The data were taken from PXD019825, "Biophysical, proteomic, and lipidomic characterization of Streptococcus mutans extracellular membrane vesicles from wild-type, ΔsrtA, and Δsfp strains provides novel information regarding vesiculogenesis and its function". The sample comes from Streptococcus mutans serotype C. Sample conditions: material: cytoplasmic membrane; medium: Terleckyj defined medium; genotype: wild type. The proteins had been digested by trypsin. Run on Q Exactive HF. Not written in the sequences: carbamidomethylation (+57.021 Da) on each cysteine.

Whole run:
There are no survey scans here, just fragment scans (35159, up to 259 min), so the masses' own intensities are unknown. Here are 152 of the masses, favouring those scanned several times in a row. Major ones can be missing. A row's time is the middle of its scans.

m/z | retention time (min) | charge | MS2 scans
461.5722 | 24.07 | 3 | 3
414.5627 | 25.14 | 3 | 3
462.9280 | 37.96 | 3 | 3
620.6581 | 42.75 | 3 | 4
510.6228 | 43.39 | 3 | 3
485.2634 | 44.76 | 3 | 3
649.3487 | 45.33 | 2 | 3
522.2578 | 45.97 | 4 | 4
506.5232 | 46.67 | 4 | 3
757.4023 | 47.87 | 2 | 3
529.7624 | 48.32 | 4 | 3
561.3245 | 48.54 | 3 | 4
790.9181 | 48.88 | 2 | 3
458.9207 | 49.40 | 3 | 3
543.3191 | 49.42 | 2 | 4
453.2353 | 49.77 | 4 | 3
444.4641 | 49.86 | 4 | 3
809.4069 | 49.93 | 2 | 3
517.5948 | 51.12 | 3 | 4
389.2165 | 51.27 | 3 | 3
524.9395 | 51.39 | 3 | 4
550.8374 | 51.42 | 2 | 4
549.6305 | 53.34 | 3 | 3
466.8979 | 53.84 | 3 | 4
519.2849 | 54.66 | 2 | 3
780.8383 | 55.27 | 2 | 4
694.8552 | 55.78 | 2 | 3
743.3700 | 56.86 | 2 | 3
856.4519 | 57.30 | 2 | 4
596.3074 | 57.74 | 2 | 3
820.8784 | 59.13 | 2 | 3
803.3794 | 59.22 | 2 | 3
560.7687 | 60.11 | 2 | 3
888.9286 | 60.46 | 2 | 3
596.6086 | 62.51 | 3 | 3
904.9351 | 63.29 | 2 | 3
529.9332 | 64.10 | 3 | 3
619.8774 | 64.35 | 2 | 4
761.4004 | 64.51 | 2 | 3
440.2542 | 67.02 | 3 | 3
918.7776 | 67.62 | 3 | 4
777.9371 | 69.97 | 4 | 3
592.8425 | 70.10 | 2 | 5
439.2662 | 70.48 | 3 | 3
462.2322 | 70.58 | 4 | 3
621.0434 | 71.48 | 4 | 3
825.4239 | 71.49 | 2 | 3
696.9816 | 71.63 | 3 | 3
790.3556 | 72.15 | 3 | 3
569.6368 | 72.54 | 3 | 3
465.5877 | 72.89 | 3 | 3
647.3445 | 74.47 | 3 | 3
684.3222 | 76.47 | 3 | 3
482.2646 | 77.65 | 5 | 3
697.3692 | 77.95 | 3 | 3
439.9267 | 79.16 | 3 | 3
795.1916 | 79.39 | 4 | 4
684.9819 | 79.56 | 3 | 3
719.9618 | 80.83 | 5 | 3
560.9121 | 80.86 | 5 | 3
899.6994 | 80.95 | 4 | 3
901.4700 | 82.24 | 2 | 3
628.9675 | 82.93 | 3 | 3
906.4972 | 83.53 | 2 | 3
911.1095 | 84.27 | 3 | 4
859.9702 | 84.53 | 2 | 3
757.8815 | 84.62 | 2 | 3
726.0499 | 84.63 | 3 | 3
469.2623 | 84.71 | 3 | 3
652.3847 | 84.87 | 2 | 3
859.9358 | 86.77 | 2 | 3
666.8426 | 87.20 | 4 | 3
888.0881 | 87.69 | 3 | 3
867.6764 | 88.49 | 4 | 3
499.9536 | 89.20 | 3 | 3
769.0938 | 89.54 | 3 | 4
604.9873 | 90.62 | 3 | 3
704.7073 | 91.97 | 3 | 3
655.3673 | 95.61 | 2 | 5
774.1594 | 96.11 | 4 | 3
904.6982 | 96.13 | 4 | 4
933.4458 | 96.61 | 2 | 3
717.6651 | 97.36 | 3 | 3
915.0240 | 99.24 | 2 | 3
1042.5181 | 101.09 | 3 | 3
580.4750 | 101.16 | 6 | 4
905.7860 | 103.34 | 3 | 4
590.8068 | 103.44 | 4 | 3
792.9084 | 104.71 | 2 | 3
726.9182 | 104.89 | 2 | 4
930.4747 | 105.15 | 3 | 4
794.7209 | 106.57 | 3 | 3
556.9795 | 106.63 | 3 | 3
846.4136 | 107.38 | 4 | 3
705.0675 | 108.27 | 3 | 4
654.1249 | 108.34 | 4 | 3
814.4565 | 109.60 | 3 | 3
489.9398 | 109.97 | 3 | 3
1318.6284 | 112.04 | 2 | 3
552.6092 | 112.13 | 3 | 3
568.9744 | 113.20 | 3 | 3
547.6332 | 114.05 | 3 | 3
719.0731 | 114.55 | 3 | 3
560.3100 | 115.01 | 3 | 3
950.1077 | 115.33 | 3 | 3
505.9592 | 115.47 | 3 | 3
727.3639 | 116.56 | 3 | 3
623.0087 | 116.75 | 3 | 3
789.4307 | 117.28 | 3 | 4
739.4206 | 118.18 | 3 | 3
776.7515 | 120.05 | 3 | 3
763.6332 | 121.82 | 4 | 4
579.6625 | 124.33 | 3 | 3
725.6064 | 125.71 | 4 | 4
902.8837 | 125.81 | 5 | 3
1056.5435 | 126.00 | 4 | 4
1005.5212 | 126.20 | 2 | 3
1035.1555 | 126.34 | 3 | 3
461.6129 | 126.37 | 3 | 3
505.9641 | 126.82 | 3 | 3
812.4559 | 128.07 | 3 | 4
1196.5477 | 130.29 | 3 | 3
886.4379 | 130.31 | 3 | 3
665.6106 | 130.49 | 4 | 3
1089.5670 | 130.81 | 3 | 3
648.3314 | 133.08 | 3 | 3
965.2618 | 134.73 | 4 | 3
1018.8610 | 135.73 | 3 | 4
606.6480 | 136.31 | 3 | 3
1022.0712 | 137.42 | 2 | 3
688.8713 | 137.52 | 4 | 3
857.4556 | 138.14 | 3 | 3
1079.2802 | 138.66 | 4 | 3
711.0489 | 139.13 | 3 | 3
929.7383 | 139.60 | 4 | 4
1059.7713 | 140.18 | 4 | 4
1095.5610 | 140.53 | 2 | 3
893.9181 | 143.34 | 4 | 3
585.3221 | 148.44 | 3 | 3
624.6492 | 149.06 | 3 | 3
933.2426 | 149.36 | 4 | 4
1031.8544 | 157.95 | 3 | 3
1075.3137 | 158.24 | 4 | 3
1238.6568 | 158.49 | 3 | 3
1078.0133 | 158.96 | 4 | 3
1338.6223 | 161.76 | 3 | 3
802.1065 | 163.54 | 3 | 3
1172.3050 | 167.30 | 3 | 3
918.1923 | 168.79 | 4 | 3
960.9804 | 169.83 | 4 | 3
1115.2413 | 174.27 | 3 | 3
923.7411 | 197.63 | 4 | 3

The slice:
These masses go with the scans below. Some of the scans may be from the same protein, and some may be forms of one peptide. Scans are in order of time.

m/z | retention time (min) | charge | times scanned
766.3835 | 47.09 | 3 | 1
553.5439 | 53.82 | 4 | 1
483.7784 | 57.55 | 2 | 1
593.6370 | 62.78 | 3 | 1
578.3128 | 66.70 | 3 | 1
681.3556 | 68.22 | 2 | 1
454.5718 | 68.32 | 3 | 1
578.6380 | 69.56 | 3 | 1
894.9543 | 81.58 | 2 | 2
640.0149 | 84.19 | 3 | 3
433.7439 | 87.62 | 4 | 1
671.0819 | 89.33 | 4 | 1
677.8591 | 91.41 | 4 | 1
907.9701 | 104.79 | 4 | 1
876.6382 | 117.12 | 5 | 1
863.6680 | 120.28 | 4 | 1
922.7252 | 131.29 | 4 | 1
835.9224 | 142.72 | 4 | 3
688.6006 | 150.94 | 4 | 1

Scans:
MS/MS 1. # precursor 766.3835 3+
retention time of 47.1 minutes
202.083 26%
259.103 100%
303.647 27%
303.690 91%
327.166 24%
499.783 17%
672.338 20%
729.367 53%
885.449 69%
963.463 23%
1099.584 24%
Rank 1: SNGIIVTNDHM(ox)TLGVGPGQTNR
Certainty: 0.90
Close rivals: none in contention
Source protein: Bifunctional purine biosynthesis protein PurH (purH, Q8DWK8)
Assignments: y6 672.338; y7 729.367; y9 885.449; y11 1099.584; y18 2+ 963.463; b2 202.083; b3 259.103

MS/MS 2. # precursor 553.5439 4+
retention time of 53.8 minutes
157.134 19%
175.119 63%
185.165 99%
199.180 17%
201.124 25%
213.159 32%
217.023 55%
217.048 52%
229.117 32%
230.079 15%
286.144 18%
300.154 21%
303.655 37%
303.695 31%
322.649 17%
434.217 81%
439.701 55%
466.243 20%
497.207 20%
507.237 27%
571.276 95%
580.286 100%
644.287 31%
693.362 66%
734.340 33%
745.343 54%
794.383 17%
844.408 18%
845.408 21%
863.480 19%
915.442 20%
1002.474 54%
Rank 1: VLLDAIGGKENVSAVTHCATR
Certainty: 0.90
Close rivals: none in contention
Source protein: PTS system sucrose-specific EIIBCA component (treP, A0AAX1K134)
Assignments: y1 175.119; y4 507.237; y5 644.287; y5 2+ 322.649; y6 745.343; y7 844.408; y8 915.442; y9 1002.474; b2 213.159; a2 185.165; int(LDA) 300.154

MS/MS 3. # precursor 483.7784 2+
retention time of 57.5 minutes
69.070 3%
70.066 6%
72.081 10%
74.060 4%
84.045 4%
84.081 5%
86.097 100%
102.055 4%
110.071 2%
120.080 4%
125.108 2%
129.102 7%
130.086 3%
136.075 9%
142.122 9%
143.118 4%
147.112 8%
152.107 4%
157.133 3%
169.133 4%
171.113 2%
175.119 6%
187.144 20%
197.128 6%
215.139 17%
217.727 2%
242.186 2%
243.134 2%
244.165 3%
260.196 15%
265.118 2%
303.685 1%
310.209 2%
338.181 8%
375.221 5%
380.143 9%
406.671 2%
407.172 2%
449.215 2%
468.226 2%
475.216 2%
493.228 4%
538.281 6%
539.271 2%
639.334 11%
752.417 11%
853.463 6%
Rank 1: LTLTYDLK
Certainty: 0.99
Close rivals: none in contention
Source protein: Bifunctional purine biosynthesis protein PurH (purH, Q8DWK8)
Assignments: y1 147.112; y2 260.196; y3 375.221; y4 538.281; y5 639.334; y6 752.417; y7 853.463; b2 215.139; y1-H2O 129.102; y1-NH3 130.086; y2-H2O 242.186; b2-H2O 197.128; b3-H2O 310.209; a2 187.144; int(TY) 265.118; int(TYD) 380.143; int(LTYD) 493.228; immonium T 74.060; immonium K-NH3 84.081; immonium L/I 86.097; immonium Y 136.075

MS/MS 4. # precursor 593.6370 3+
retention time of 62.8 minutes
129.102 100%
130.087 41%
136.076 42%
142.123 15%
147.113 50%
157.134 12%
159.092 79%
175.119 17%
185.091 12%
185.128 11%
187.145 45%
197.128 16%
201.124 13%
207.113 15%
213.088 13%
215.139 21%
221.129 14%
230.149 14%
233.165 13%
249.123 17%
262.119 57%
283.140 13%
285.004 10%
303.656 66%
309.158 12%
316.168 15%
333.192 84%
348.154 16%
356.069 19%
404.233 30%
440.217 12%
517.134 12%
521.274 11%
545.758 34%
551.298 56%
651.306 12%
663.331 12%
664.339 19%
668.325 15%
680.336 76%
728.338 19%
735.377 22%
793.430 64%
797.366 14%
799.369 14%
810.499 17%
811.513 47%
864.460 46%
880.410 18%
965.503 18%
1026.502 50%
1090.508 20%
Rank 1: QPTKTEETALEFAWK
Certainty: 0.99
Close rivals: none in contention
Source protein: Bifunctional purine biosynthesis protein PurH (purH, Q8DWK8)
Assignments: y1 147.113; y2 333.192; y3 404.233; y4 551.298; y5 680.336; y6 793.430; y7 864.460; y8 965.503; y1-H2O 129.102; y1-NH3 130.087; y2-NH3 316.168; b3-H2O 309.158; b6-NH3 668.325; b7-NH3 797.366; int(AL-CO) 157.134; int(AL) 185.128; int(TK) 230.149; int(EFA) 348.154; immonium W 159.092

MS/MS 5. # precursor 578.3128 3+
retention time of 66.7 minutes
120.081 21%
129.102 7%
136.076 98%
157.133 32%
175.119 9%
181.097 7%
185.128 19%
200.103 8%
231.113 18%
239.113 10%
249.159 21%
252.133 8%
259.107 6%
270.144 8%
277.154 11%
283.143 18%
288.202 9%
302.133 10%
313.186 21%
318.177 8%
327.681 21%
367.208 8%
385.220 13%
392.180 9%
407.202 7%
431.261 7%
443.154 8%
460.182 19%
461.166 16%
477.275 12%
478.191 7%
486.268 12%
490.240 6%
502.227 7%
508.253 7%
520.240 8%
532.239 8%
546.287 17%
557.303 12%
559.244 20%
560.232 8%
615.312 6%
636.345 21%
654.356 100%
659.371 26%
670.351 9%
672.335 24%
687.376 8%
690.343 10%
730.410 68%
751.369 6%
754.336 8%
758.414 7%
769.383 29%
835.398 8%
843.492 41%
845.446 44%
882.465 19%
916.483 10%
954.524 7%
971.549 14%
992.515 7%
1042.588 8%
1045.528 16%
Rank 1: ALPTAYSIASAQQLNGK
Certainty: 0.90
Close rivals: none in contention
Source protein: Bifunctional purine biosynthesis protein PurH (purH, Q8DWK8)
Assignments: y3 318.177; y4 431.261; y6 687.376; y7 758.414; y8 845.446; y9 916.483; b2 185.128; y1-H2O 129.102; y6-NH3 670.351; a2 157.133; int(PTA-H2O) 252.133; int(PTA) 270.144; int(PTAYS) 520.240; immonium Y 136.076
Probably co-isolated: QFSDVIYLDPATHTK, 3+, precursor 578.96. Ions: y3 385.220; b4 478.191; y4 486.268; y5 557.303; y6 654.356; b6 690.343; y7 769.383; y8 882.465; y9 1045.528

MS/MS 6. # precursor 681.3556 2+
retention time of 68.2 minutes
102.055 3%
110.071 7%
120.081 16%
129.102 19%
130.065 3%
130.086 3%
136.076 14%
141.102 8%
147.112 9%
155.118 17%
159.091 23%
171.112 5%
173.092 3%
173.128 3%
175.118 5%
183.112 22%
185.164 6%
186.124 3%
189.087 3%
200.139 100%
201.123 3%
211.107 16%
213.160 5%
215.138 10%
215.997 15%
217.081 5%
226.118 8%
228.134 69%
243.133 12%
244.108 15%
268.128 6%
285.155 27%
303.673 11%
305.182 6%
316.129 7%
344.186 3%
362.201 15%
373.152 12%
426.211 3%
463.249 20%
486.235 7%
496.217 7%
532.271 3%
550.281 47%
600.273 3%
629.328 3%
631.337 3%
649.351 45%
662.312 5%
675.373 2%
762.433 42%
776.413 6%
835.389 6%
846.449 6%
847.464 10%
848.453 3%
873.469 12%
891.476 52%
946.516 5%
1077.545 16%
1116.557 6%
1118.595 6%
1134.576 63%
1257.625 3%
Rank 1: NLGWEIVSTGGTK
Certainty: 0.99
Close rivals: none in contention
Source protein: Bifunctional purine biosynthesis protein PurH (purH, Q8DWK8)
Assignments: y1 147.112; y3 305.182; y4 362.201; y5 463.249; y6 550.281; y7 649.351; y8 762.433; y9 891.476; y10 1077.545; y11 1134.576; b2 228.134; b3 285.155; b5 600.273; y1-H2O 129.102; y1-NH3 130.086; y6-H2O 532.271; y7-H2O 631.337; y9-H2O 873.469; y11-H2O 1116.557; b2-NH3 211.107; b3-NH3 268.128; a2 200.139; int(LG) 171.112; int(IV-CO) 185.164; int(ST) 189.087; int(IV) 213.160; int(EI-CO) 215.138; int(EI) 243.133; int(GW) 244.108; int(WE) 316.129; int(GWE) 373.152; int(LGWE) 486.235; immonium E 102.055; immonium W 159.091

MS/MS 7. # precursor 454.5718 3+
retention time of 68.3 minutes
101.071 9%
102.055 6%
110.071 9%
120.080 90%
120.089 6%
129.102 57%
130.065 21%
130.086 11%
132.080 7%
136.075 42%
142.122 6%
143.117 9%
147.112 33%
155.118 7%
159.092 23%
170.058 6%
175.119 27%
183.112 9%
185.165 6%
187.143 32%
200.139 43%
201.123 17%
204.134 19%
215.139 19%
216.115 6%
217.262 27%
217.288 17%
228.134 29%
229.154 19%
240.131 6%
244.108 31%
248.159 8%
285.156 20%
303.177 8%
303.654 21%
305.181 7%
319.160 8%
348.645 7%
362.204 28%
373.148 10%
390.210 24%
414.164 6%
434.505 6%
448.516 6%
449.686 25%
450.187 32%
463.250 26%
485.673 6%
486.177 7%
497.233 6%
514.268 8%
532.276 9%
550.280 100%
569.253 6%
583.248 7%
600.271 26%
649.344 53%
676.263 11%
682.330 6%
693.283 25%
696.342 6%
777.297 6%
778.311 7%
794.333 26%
Same neutral mass as scan 6, in a different charge state and at about the same time. Shared peaks include scan 6's b3, b5, y1, y3, y4, y5, y6 and y7.
Rank 1: NLGWEIVSTGGTK
Certainty: 0.99
Close rivals: none in contention
Source protein: Bifunctional purine biosynthesis protein PurH (purH, Q8DWK8)
Assignments: y1 147.112; y2 248.159; y3 305.181; y4 362.204; y5 463.250; y6 550.280; y7 649.344; b2 228.134; b3 285.156; b5 600.271; y1-H2O 129.102; y1-NH3 130.086; y6-H2O 532.276; b5-NH3 583.248; b6-NH3 696.342; a2 200.139; int(GWE) 373.148; immonium E 102.055; immonium W 159.092

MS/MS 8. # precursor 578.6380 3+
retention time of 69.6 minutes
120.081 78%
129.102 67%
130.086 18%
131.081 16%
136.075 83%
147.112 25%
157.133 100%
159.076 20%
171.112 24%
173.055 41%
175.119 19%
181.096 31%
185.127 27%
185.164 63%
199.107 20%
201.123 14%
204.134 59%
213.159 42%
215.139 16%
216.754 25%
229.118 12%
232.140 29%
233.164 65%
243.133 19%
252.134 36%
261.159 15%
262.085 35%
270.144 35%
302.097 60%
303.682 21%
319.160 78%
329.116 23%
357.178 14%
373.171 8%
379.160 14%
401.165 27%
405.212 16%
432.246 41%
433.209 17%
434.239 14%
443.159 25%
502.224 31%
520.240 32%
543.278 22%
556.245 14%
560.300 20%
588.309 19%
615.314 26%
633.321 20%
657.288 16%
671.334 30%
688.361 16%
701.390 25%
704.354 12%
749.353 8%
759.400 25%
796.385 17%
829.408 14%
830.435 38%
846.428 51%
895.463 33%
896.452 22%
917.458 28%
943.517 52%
Against scan 5, this peptide measures about 0.98 Da heavier. Shared peaks include that scan's b2. Shifted by that mass: scan 5's y3 to 319.160, y4 to 432.246, y6 to 688.361, y7 to 759.400, y8 to 846.428.
Rank 1: ALPTAYSIASAQQLN(deam)GK
Certainty: 0.99
Close rivals: none in contention
Source protein: Bifunctional purine biosynthesis protein PurH (purH, Q8DWK8)
Assignments: y1 147.112; y2 204.134; y3 319.160; y4 432.246; y5 560.300; y6 688.361; y7 759.400; y8 846.428; y9 917.458; b2 185.127; b7 704.354; y1-H2O 129.102; y1-NH3 130.086; y5-NH3 543.278; y6-NH3 671.334; y8-NH3 829.408; a2 157.133; int(PTA-H2O) 252.134; int(PTA) 270.144; int(QLN(deam)) 357.178; int(PTAY) 433.209; int(PTAYS) 520.240; int(PTAYSI) 633.321; immonium Y 136.075

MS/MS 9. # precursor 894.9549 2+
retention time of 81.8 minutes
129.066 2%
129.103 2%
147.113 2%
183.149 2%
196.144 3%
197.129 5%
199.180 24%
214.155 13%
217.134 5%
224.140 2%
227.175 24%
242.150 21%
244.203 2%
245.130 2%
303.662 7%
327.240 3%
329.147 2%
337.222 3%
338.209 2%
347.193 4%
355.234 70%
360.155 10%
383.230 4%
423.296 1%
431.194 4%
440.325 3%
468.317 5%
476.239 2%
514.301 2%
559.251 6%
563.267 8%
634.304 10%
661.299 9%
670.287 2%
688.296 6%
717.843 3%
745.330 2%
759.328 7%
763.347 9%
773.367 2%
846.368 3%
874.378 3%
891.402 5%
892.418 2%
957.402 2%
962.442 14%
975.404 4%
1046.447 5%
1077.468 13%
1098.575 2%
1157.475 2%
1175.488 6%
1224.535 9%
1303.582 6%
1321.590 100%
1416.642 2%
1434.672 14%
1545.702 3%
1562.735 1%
Rank 1: ILQLPFDAQEASEAEK
Certainty: 0.99
Close rivals: none in contention
Source protein: Bifunctional purine biosynthesis protein PurH (purH, Q8DWK8)
Assignments: y1 147.113; y3 347.193; y4 476.239; y5 563.267; y6 634.304; y7 763.347; y8 891.402; y9 962.442; y10 1077.468; y11 1224.535; y12 1321.590; y12 2+ 661.299; y13 1434.672; y13 2+ 717.843; y14 1562.735; b2 227.175; b3 355.234; b4 468.317; y1-H2O 129.103; y7-H2O 745.330; y8-NH3 874.378; y12-H2O 1303.582; y14-NH3 1545.702; b3-H2O 337.222; b3-NH3 338.209; a2 199.180; a3 327.240; a4 440.325; int(LQ-CO) 214.155; int(PF-CO) 217.134; int(LQ) 242.150; int(PF) 245.130; int(AQE) 329.147; int(PFD) 360.155; int(PFDA) 431.194; int(PFDAQ) 559.251; int(PFDAQE) 688.296

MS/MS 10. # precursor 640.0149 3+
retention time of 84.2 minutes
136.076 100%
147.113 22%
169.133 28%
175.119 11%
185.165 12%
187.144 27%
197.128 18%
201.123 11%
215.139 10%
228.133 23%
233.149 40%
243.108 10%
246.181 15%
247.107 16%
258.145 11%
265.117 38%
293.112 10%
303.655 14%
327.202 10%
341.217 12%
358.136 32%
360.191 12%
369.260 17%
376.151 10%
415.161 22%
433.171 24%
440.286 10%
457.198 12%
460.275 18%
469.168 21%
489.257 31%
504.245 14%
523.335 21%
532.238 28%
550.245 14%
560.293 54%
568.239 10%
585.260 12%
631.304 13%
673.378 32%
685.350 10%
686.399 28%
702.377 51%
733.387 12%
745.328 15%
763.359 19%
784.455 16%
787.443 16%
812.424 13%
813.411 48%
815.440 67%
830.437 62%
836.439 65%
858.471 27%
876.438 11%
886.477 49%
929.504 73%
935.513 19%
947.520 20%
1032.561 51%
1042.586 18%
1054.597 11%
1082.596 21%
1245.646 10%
Rank 1: EYTGVVGGLLVQNQDVVK
Certainty: 0.99
Close rivals: none in contention
Source protein: Bifunctional purine biosynthesis protein PurH (purH, Q8DWK8)
Assignments: y1 147.113; y2 246.181; y4 460.275; y6 702.377; y7 830.437; y8 929.504; y9 1042.586; b2 293.112; b5 550.245; b8 763.359; b9 876.438; y6-NH3 685.350; y7-H2O 812.424; y7-NH3 813.411; y17-NH3 2+ 886.477; b3-H2O 376.151; b4-H2O 433.171; b5-H2O 532.238; b6-H2O 631.304; a2 265.117; int(VQ) 228.133; int(QN) 243.108; int(TGV) 258.145; int(VGGL) 327.202; int(LVQ) 341.217; int(NQD) 358.136; immonium Y 136.076

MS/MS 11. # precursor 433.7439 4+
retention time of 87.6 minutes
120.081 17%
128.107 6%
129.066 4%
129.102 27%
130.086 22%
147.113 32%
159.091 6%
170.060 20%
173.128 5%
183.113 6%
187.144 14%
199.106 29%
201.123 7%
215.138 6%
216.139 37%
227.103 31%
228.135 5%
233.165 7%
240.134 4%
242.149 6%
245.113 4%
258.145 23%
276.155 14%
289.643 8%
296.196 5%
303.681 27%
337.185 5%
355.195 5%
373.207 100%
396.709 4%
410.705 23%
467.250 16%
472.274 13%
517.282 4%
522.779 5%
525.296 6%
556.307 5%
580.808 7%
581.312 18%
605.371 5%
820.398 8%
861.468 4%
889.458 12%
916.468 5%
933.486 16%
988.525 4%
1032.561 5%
Rank 1: none found

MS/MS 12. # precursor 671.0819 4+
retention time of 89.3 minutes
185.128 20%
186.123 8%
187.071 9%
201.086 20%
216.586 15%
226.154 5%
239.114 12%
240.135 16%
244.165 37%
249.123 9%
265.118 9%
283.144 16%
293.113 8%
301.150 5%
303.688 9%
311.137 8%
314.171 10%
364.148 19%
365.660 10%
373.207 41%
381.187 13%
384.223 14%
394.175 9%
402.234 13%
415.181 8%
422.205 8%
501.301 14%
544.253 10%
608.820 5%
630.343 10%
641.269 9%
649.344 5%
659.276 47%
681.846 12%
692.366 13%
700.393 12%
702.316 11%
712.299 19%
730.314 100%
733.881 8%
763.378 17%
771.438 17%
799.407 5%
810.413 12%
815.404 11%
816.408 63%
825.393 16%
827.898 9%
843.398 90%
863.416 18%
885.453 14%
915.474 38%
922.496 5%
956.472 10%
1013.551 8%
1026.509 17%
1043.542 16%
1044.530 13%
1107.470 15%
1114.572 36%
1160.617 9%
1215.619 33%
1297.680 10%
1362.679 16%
Rank 1: HTAAYDALIAEYFTAQVGEEKPEK
Certainty: 0.98
Close rivals: none in contention
Source protein: Bifunctional purine biosynthesis protein PurH (purH, Q8DWK8)
Assignments: y3 373.207; y4 501.301; y5 630.343; y7 816.408; y8 915.474; y9 1043.542; y10 1114.572; y11 1215.619; y12 1362.679; y12 2+ 681.846; y13 2+ 763.378; y14 2+ 827.898; y15 2+ 863.416; b2 239.114; b4 381.187; b5 544.253; b6 659.276; b7 730.314; b7 2+ 365.660; b8 843.398; b8 2+ 422.205; b9 956.472; b6-H2O 641.269; b7-H2O 712.299; b8-H2O 825.393; a7 702.316; a8 815.404; int(AL) 185.128; int(DA) 187.071; int(AE) 201.086; int(KP) 226.154; int(FT) 249.123; int(EY-CO) 265.118; int(YF-CO) 283.144; int(EY) 293.113; int(TAQ) 301.150; int(YF) 311.137; int(IAE) 314.171; int(AEY) 364.148; int(VGEE) 415.181

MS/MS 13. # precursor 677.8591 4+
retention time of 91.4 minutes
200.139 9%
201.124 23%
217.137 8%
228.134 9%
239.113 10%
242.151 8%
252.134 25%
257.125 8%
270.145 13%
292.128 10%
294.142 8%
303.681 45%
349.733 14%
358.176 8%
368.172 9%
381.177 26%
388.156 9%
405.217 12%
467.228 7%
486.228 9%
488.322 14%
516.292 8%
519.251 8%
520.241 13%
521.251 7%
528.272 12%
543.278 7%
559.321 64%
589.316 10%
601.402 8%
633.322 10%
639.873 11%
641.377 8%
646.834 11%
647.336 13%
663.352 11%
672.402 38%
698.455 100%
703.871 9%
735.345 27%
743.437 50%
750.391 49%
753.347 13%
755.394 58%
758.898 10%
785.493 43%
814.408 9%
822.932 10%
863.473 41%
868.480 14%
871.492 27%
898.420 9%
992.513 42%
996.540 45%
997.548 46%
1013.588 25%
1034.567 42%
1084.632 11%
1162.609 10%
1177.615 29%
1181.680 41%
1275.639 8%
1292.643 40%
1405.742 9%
Rank 1: ALPTAYSIASAQQLN(deam)GKELSFNNIR at M+1
Certainty: 0.90
Close rivals: none in contention
Source protein: Bifunctional purine biosynthesis protein PurH (purH, Q8DWK8)
Assignments: y4 516.292; y5 663.352; y6 750.391; y7 863.473; y8 992.513; y10 1177.615; y10 2+ 589.316; y11 1292.643; y11 2+ 646.834; y12 1405.742; y11-NH3 1275.639; y13-NH3 2+ 758.898; y14-NH3 2+ 822.932; int(PTA-H2O) 252.134; int(PTA) 270.145; int(PTAYS) 520.241; int(PTAYSI) 633.322; y11 2+ iso1 647.336

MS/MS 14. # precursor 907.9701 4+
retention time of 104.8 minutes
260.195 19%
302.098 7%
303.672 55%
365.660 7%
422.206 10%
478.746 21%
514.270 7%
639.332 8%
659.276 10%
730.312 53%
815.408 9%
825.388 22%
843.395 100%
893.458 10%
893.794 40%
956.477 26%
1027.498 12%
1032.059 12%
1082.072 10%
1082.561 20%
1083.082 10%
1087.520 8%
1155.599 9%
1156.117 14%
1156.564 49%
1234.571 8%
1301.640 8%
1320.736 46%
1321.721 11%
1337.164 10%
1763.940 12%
Against scan 12, the neutral mass is about 947.55 Da heavier. The peaks in common include that scan's b6, b7, b7 2+, b8, b8 2+ and b9. Moved by the same mass, divided by the ion's charge: scan 12's y3 to 1320.736 (y11 here), y7 to 1763.940 (y15 here), y12 2+ to 1155.599 (y20 2+ here), y15 2+ to 1337.164 (y23 2+ here).
Rank 1: HTAAYDALIAEYFTAQVGEEKPEKLTLTYDLK
Certainty: 0.90
Close rivals: none in contention
Source protein: Bifunctional purine biosynthesis protein PurH (purH, Q8DWK8)
Assignments: y2 260.195; y5 639.332; y11 1320.736; y15 1763.940; y19 2+ 1082.072; y20 2+ 1155.599; y23 2+ 1337.164; b6 659.276; b7 730.312; b7 2+ 365.660; b8 843.395; b8 2+ 422.206; b9 956.477; b9 2+ 478.746; b10 2+ 514.270; b11 1156.564; b8-H2O 825.388

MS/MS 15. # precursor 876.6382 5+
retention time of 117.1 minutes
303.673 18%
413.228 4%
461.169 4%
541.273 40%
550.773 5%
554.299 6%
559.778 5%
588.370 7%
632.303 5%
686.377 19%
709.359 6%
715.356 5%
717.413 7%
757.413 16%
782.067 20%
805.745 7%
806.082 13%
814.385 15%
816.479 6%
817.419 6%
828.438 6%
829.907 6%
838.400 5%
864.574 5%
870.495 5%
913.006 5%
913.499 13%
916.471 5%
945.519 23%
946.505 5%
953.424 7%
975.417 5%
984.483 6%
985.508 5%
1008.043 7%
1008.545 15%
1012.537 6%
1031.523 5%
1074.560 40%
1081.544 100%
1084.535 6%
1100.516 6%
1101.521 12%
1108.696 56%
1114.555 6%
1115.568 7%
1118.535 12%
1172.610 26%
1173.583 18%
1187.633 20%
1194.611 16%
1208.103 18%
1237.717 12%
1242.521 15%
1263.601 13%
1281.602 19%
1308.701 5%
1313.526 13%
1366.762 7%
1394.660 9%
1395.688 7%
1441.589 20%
Rank 1: unassigned

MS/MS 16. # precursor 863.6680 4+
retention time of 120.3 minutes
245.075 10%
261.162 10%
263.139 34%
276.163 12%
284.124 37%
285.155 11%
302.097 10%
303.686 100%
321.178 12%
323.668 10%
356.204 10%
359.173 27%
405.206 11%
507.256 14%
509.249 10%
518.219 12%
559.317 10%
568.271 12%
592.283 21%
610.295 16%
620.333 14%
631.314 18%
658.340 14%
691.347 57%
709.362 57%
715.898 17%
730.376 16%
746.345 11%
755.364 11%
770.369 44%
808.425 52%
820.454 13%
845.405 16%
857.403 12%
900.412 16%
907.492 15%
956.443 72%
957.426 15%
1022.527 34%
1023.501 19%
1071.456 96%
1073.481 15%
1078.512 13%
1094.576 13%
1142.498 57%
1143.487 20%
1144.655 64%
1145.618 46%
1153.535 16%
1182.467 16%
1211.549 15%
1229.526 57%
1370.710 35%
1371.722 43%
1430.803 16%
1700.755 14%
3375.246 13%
Rank 1: NHASVTVVVDPADYAEILDELSAN(deam)GETSFETR at M+1
Certainty: 0.60
Close rivals: NHASVTVVVDPADYAEILDELSANGETSFETR at M+2 0.25
A deamidated peptide is hard to tell from a heavier isotope of the unmodified one.
Source protein: Bifunctional purine biosynthesis protein PurH (purH, Q8DWK8)
Assignments (first sequence): y2 276.163; y3 405.206; y17 2+ 956.443; y19 2+ 1073.481; b5 509.249; b6 610.295; b7 709.362; b8 808.425; b9 907.492; b10 1022.527; b15 2+ 770.369; y11-NH3 1182.467; b6-H2O 592.283; b7-H2O 691.347; int(DPA) 284.124; int(N(deam)GE) 302.097; int(PADYA) 518.219

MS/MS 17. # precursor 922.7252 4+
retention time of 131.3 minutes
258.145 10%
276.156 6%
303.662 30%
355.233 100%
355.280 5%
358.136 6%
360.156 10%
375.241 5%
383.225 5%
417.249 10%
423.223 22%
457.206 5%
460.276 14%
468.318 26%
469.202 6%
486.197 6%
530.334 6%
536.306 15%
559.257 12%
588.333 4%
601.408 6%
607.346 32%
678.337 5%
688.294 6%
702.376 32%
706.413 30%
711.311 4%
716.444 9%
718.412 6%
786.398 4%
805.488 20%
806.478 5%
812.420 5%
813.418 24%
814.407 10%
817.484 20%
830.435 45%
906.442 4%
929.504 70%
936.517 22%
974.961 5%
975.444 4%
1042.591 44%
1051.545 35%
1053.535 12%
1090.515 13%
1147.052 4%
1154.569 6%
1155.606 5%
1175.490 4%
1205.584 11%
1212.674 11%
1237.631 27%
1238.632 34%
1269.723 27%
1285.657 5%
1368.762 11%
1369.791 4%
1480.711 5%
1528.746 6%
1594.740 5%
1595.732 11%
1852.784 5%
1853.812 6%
Against scan 10, the neutral mass is about 1769.85 Da heavier. Shared peaks include scan 10's y4, y6, y7, y8 and y9.
Rank 1: ILQLPFDAQEASEAEKEYTGVVGGLLVQNQDVVK
Certainty: 0.90
Close rivals: none in contention
Source protein: Bifunctional purine biosynthesis protein PurH (purH, Q8DWK8)
Assignments: y4 460.276; y5 588.333; y6 702.376; y7 830.435; y8 929.504; y9 1042.591; y11 1212.674; y12 1269.723; y13 1368.762; y32 3+ 1154.569; b3 355.233; b4 468.318; b10 1155.606; b23 2+ 1238.632; y7-H2O 812.420; y7-NH3 813.418; int(EK) 258.145; int(NQD) 358.136; int(PFD) 360.156; int(NQDV) 457.206; int(QNQD) 486.197; int(PFDAQE) 688.294

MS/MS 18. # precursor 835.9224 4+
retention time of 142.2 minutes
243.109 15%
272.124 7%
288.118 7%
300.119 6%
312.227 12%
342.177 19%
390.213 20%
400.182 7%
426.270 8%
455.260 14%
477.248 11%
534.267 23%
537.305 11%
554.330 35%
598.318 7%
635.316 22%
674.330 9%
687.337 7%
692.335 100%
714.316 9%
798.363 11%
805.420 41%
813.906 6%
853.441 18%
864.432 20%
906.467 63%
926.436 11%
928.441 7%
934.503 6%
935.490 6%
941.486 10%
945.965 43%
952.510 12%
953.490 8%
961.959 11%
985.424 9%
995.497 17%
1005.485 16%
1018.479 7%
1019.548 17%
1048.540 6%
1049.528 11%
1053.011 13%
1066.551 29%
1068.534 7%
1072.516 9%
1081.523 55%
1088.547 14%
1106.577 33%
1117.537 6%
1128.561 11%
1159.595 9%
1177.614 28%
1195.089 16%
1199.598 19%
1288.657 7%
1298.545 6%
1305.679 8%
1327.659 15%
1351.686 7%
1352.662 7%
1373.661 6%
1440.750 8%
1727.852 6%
Rank 1: not identified

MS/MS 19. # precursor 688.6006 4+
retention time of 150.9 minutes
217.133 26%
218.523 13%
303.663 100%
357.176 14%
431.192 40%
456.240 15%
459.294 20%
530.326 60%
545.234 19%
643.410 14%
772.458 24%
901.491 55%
Rank 1: LDGAVLASDAFFPFADNVEEIAAAGIK
Certainty: 0.90
Close rivals: none in contention
Source protein: Bifunctional purine biosynthesis protein PurH (purH, Q8DWK8)
Assignments: y5 459.294; y6 530.326; y7 643.410; y8 772.458; y9 901.491; b4 357.176; b5 456.240; int(PFAD) 431.192; int(PFADN) 545.234

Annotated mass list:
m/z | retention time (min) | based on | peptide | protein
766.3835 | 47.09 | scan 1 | SNGIIVTNDHM(ox)TLGVGPGQTNR | purH
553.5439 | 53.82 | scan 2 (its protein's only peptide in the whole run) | VLLDAIGGKENVSAVTHCATR | treP (rests on one peptide)
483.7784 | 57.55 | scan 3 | LTLTYDLK | purH
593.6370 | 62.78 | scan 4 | QPTKTEETALEFAWK | purH
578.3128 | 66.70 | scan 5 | ALPTAYSIASAQQLNGK | purH
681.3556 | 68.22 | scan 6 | NLGWEIVSTGGTK | purH
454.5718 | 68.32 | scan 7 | NLGWEIVSTGGTK | purH
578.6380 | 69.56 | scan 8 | ALPTAYSIASAQQLN(deam)GK | purH
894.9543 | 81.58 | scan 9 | ILQLPFDAQEASEAEK | purH
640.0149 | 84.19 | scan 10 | EYTGVVGGLLVQNQDVVK | purH
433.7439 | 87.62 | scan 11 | unassigned | -
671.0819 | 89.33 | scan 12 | HTAAYDALIAEYFTAQVGEEKPEK | purH
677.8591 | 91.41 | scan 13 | ALPTAYSIASAQQLN(deam)GKELSFNNIR at M+1 | purH
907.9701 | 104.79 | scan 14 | HTAAYDALIAEYFTAQVGEEKPEKLTLTYDLK | purH
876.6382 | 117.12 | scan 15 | unassigned | -
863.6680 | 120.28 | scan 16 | NHASVTVVVDPADYAEILDELSAN(deam)GETSFETR at M+1 (uncertain) | purH
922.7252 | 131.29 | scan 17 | ILQLPFDAQEASEAEKEYTGVVGGLLVQNQDVVK | purH
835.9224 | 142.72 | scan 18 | unassigned | -
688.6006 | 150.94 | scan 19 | LDGAVLASDAFFPFADNVEEIAAAGIK | purH

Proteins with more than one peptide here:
- Scans 1, 3, 4, 5, 6, 7, 8, 9, 10, 12, 13, 14, 16, 17 and 19: 13 peptides of Bifunctional purine biosynthesis protein PurH (purH, Q8DWK8). These scans cover residues 24-36, 137-168, 178-209, 228-252, 351-384, 397-411, 418-439 and 454-480 of its 515 residues.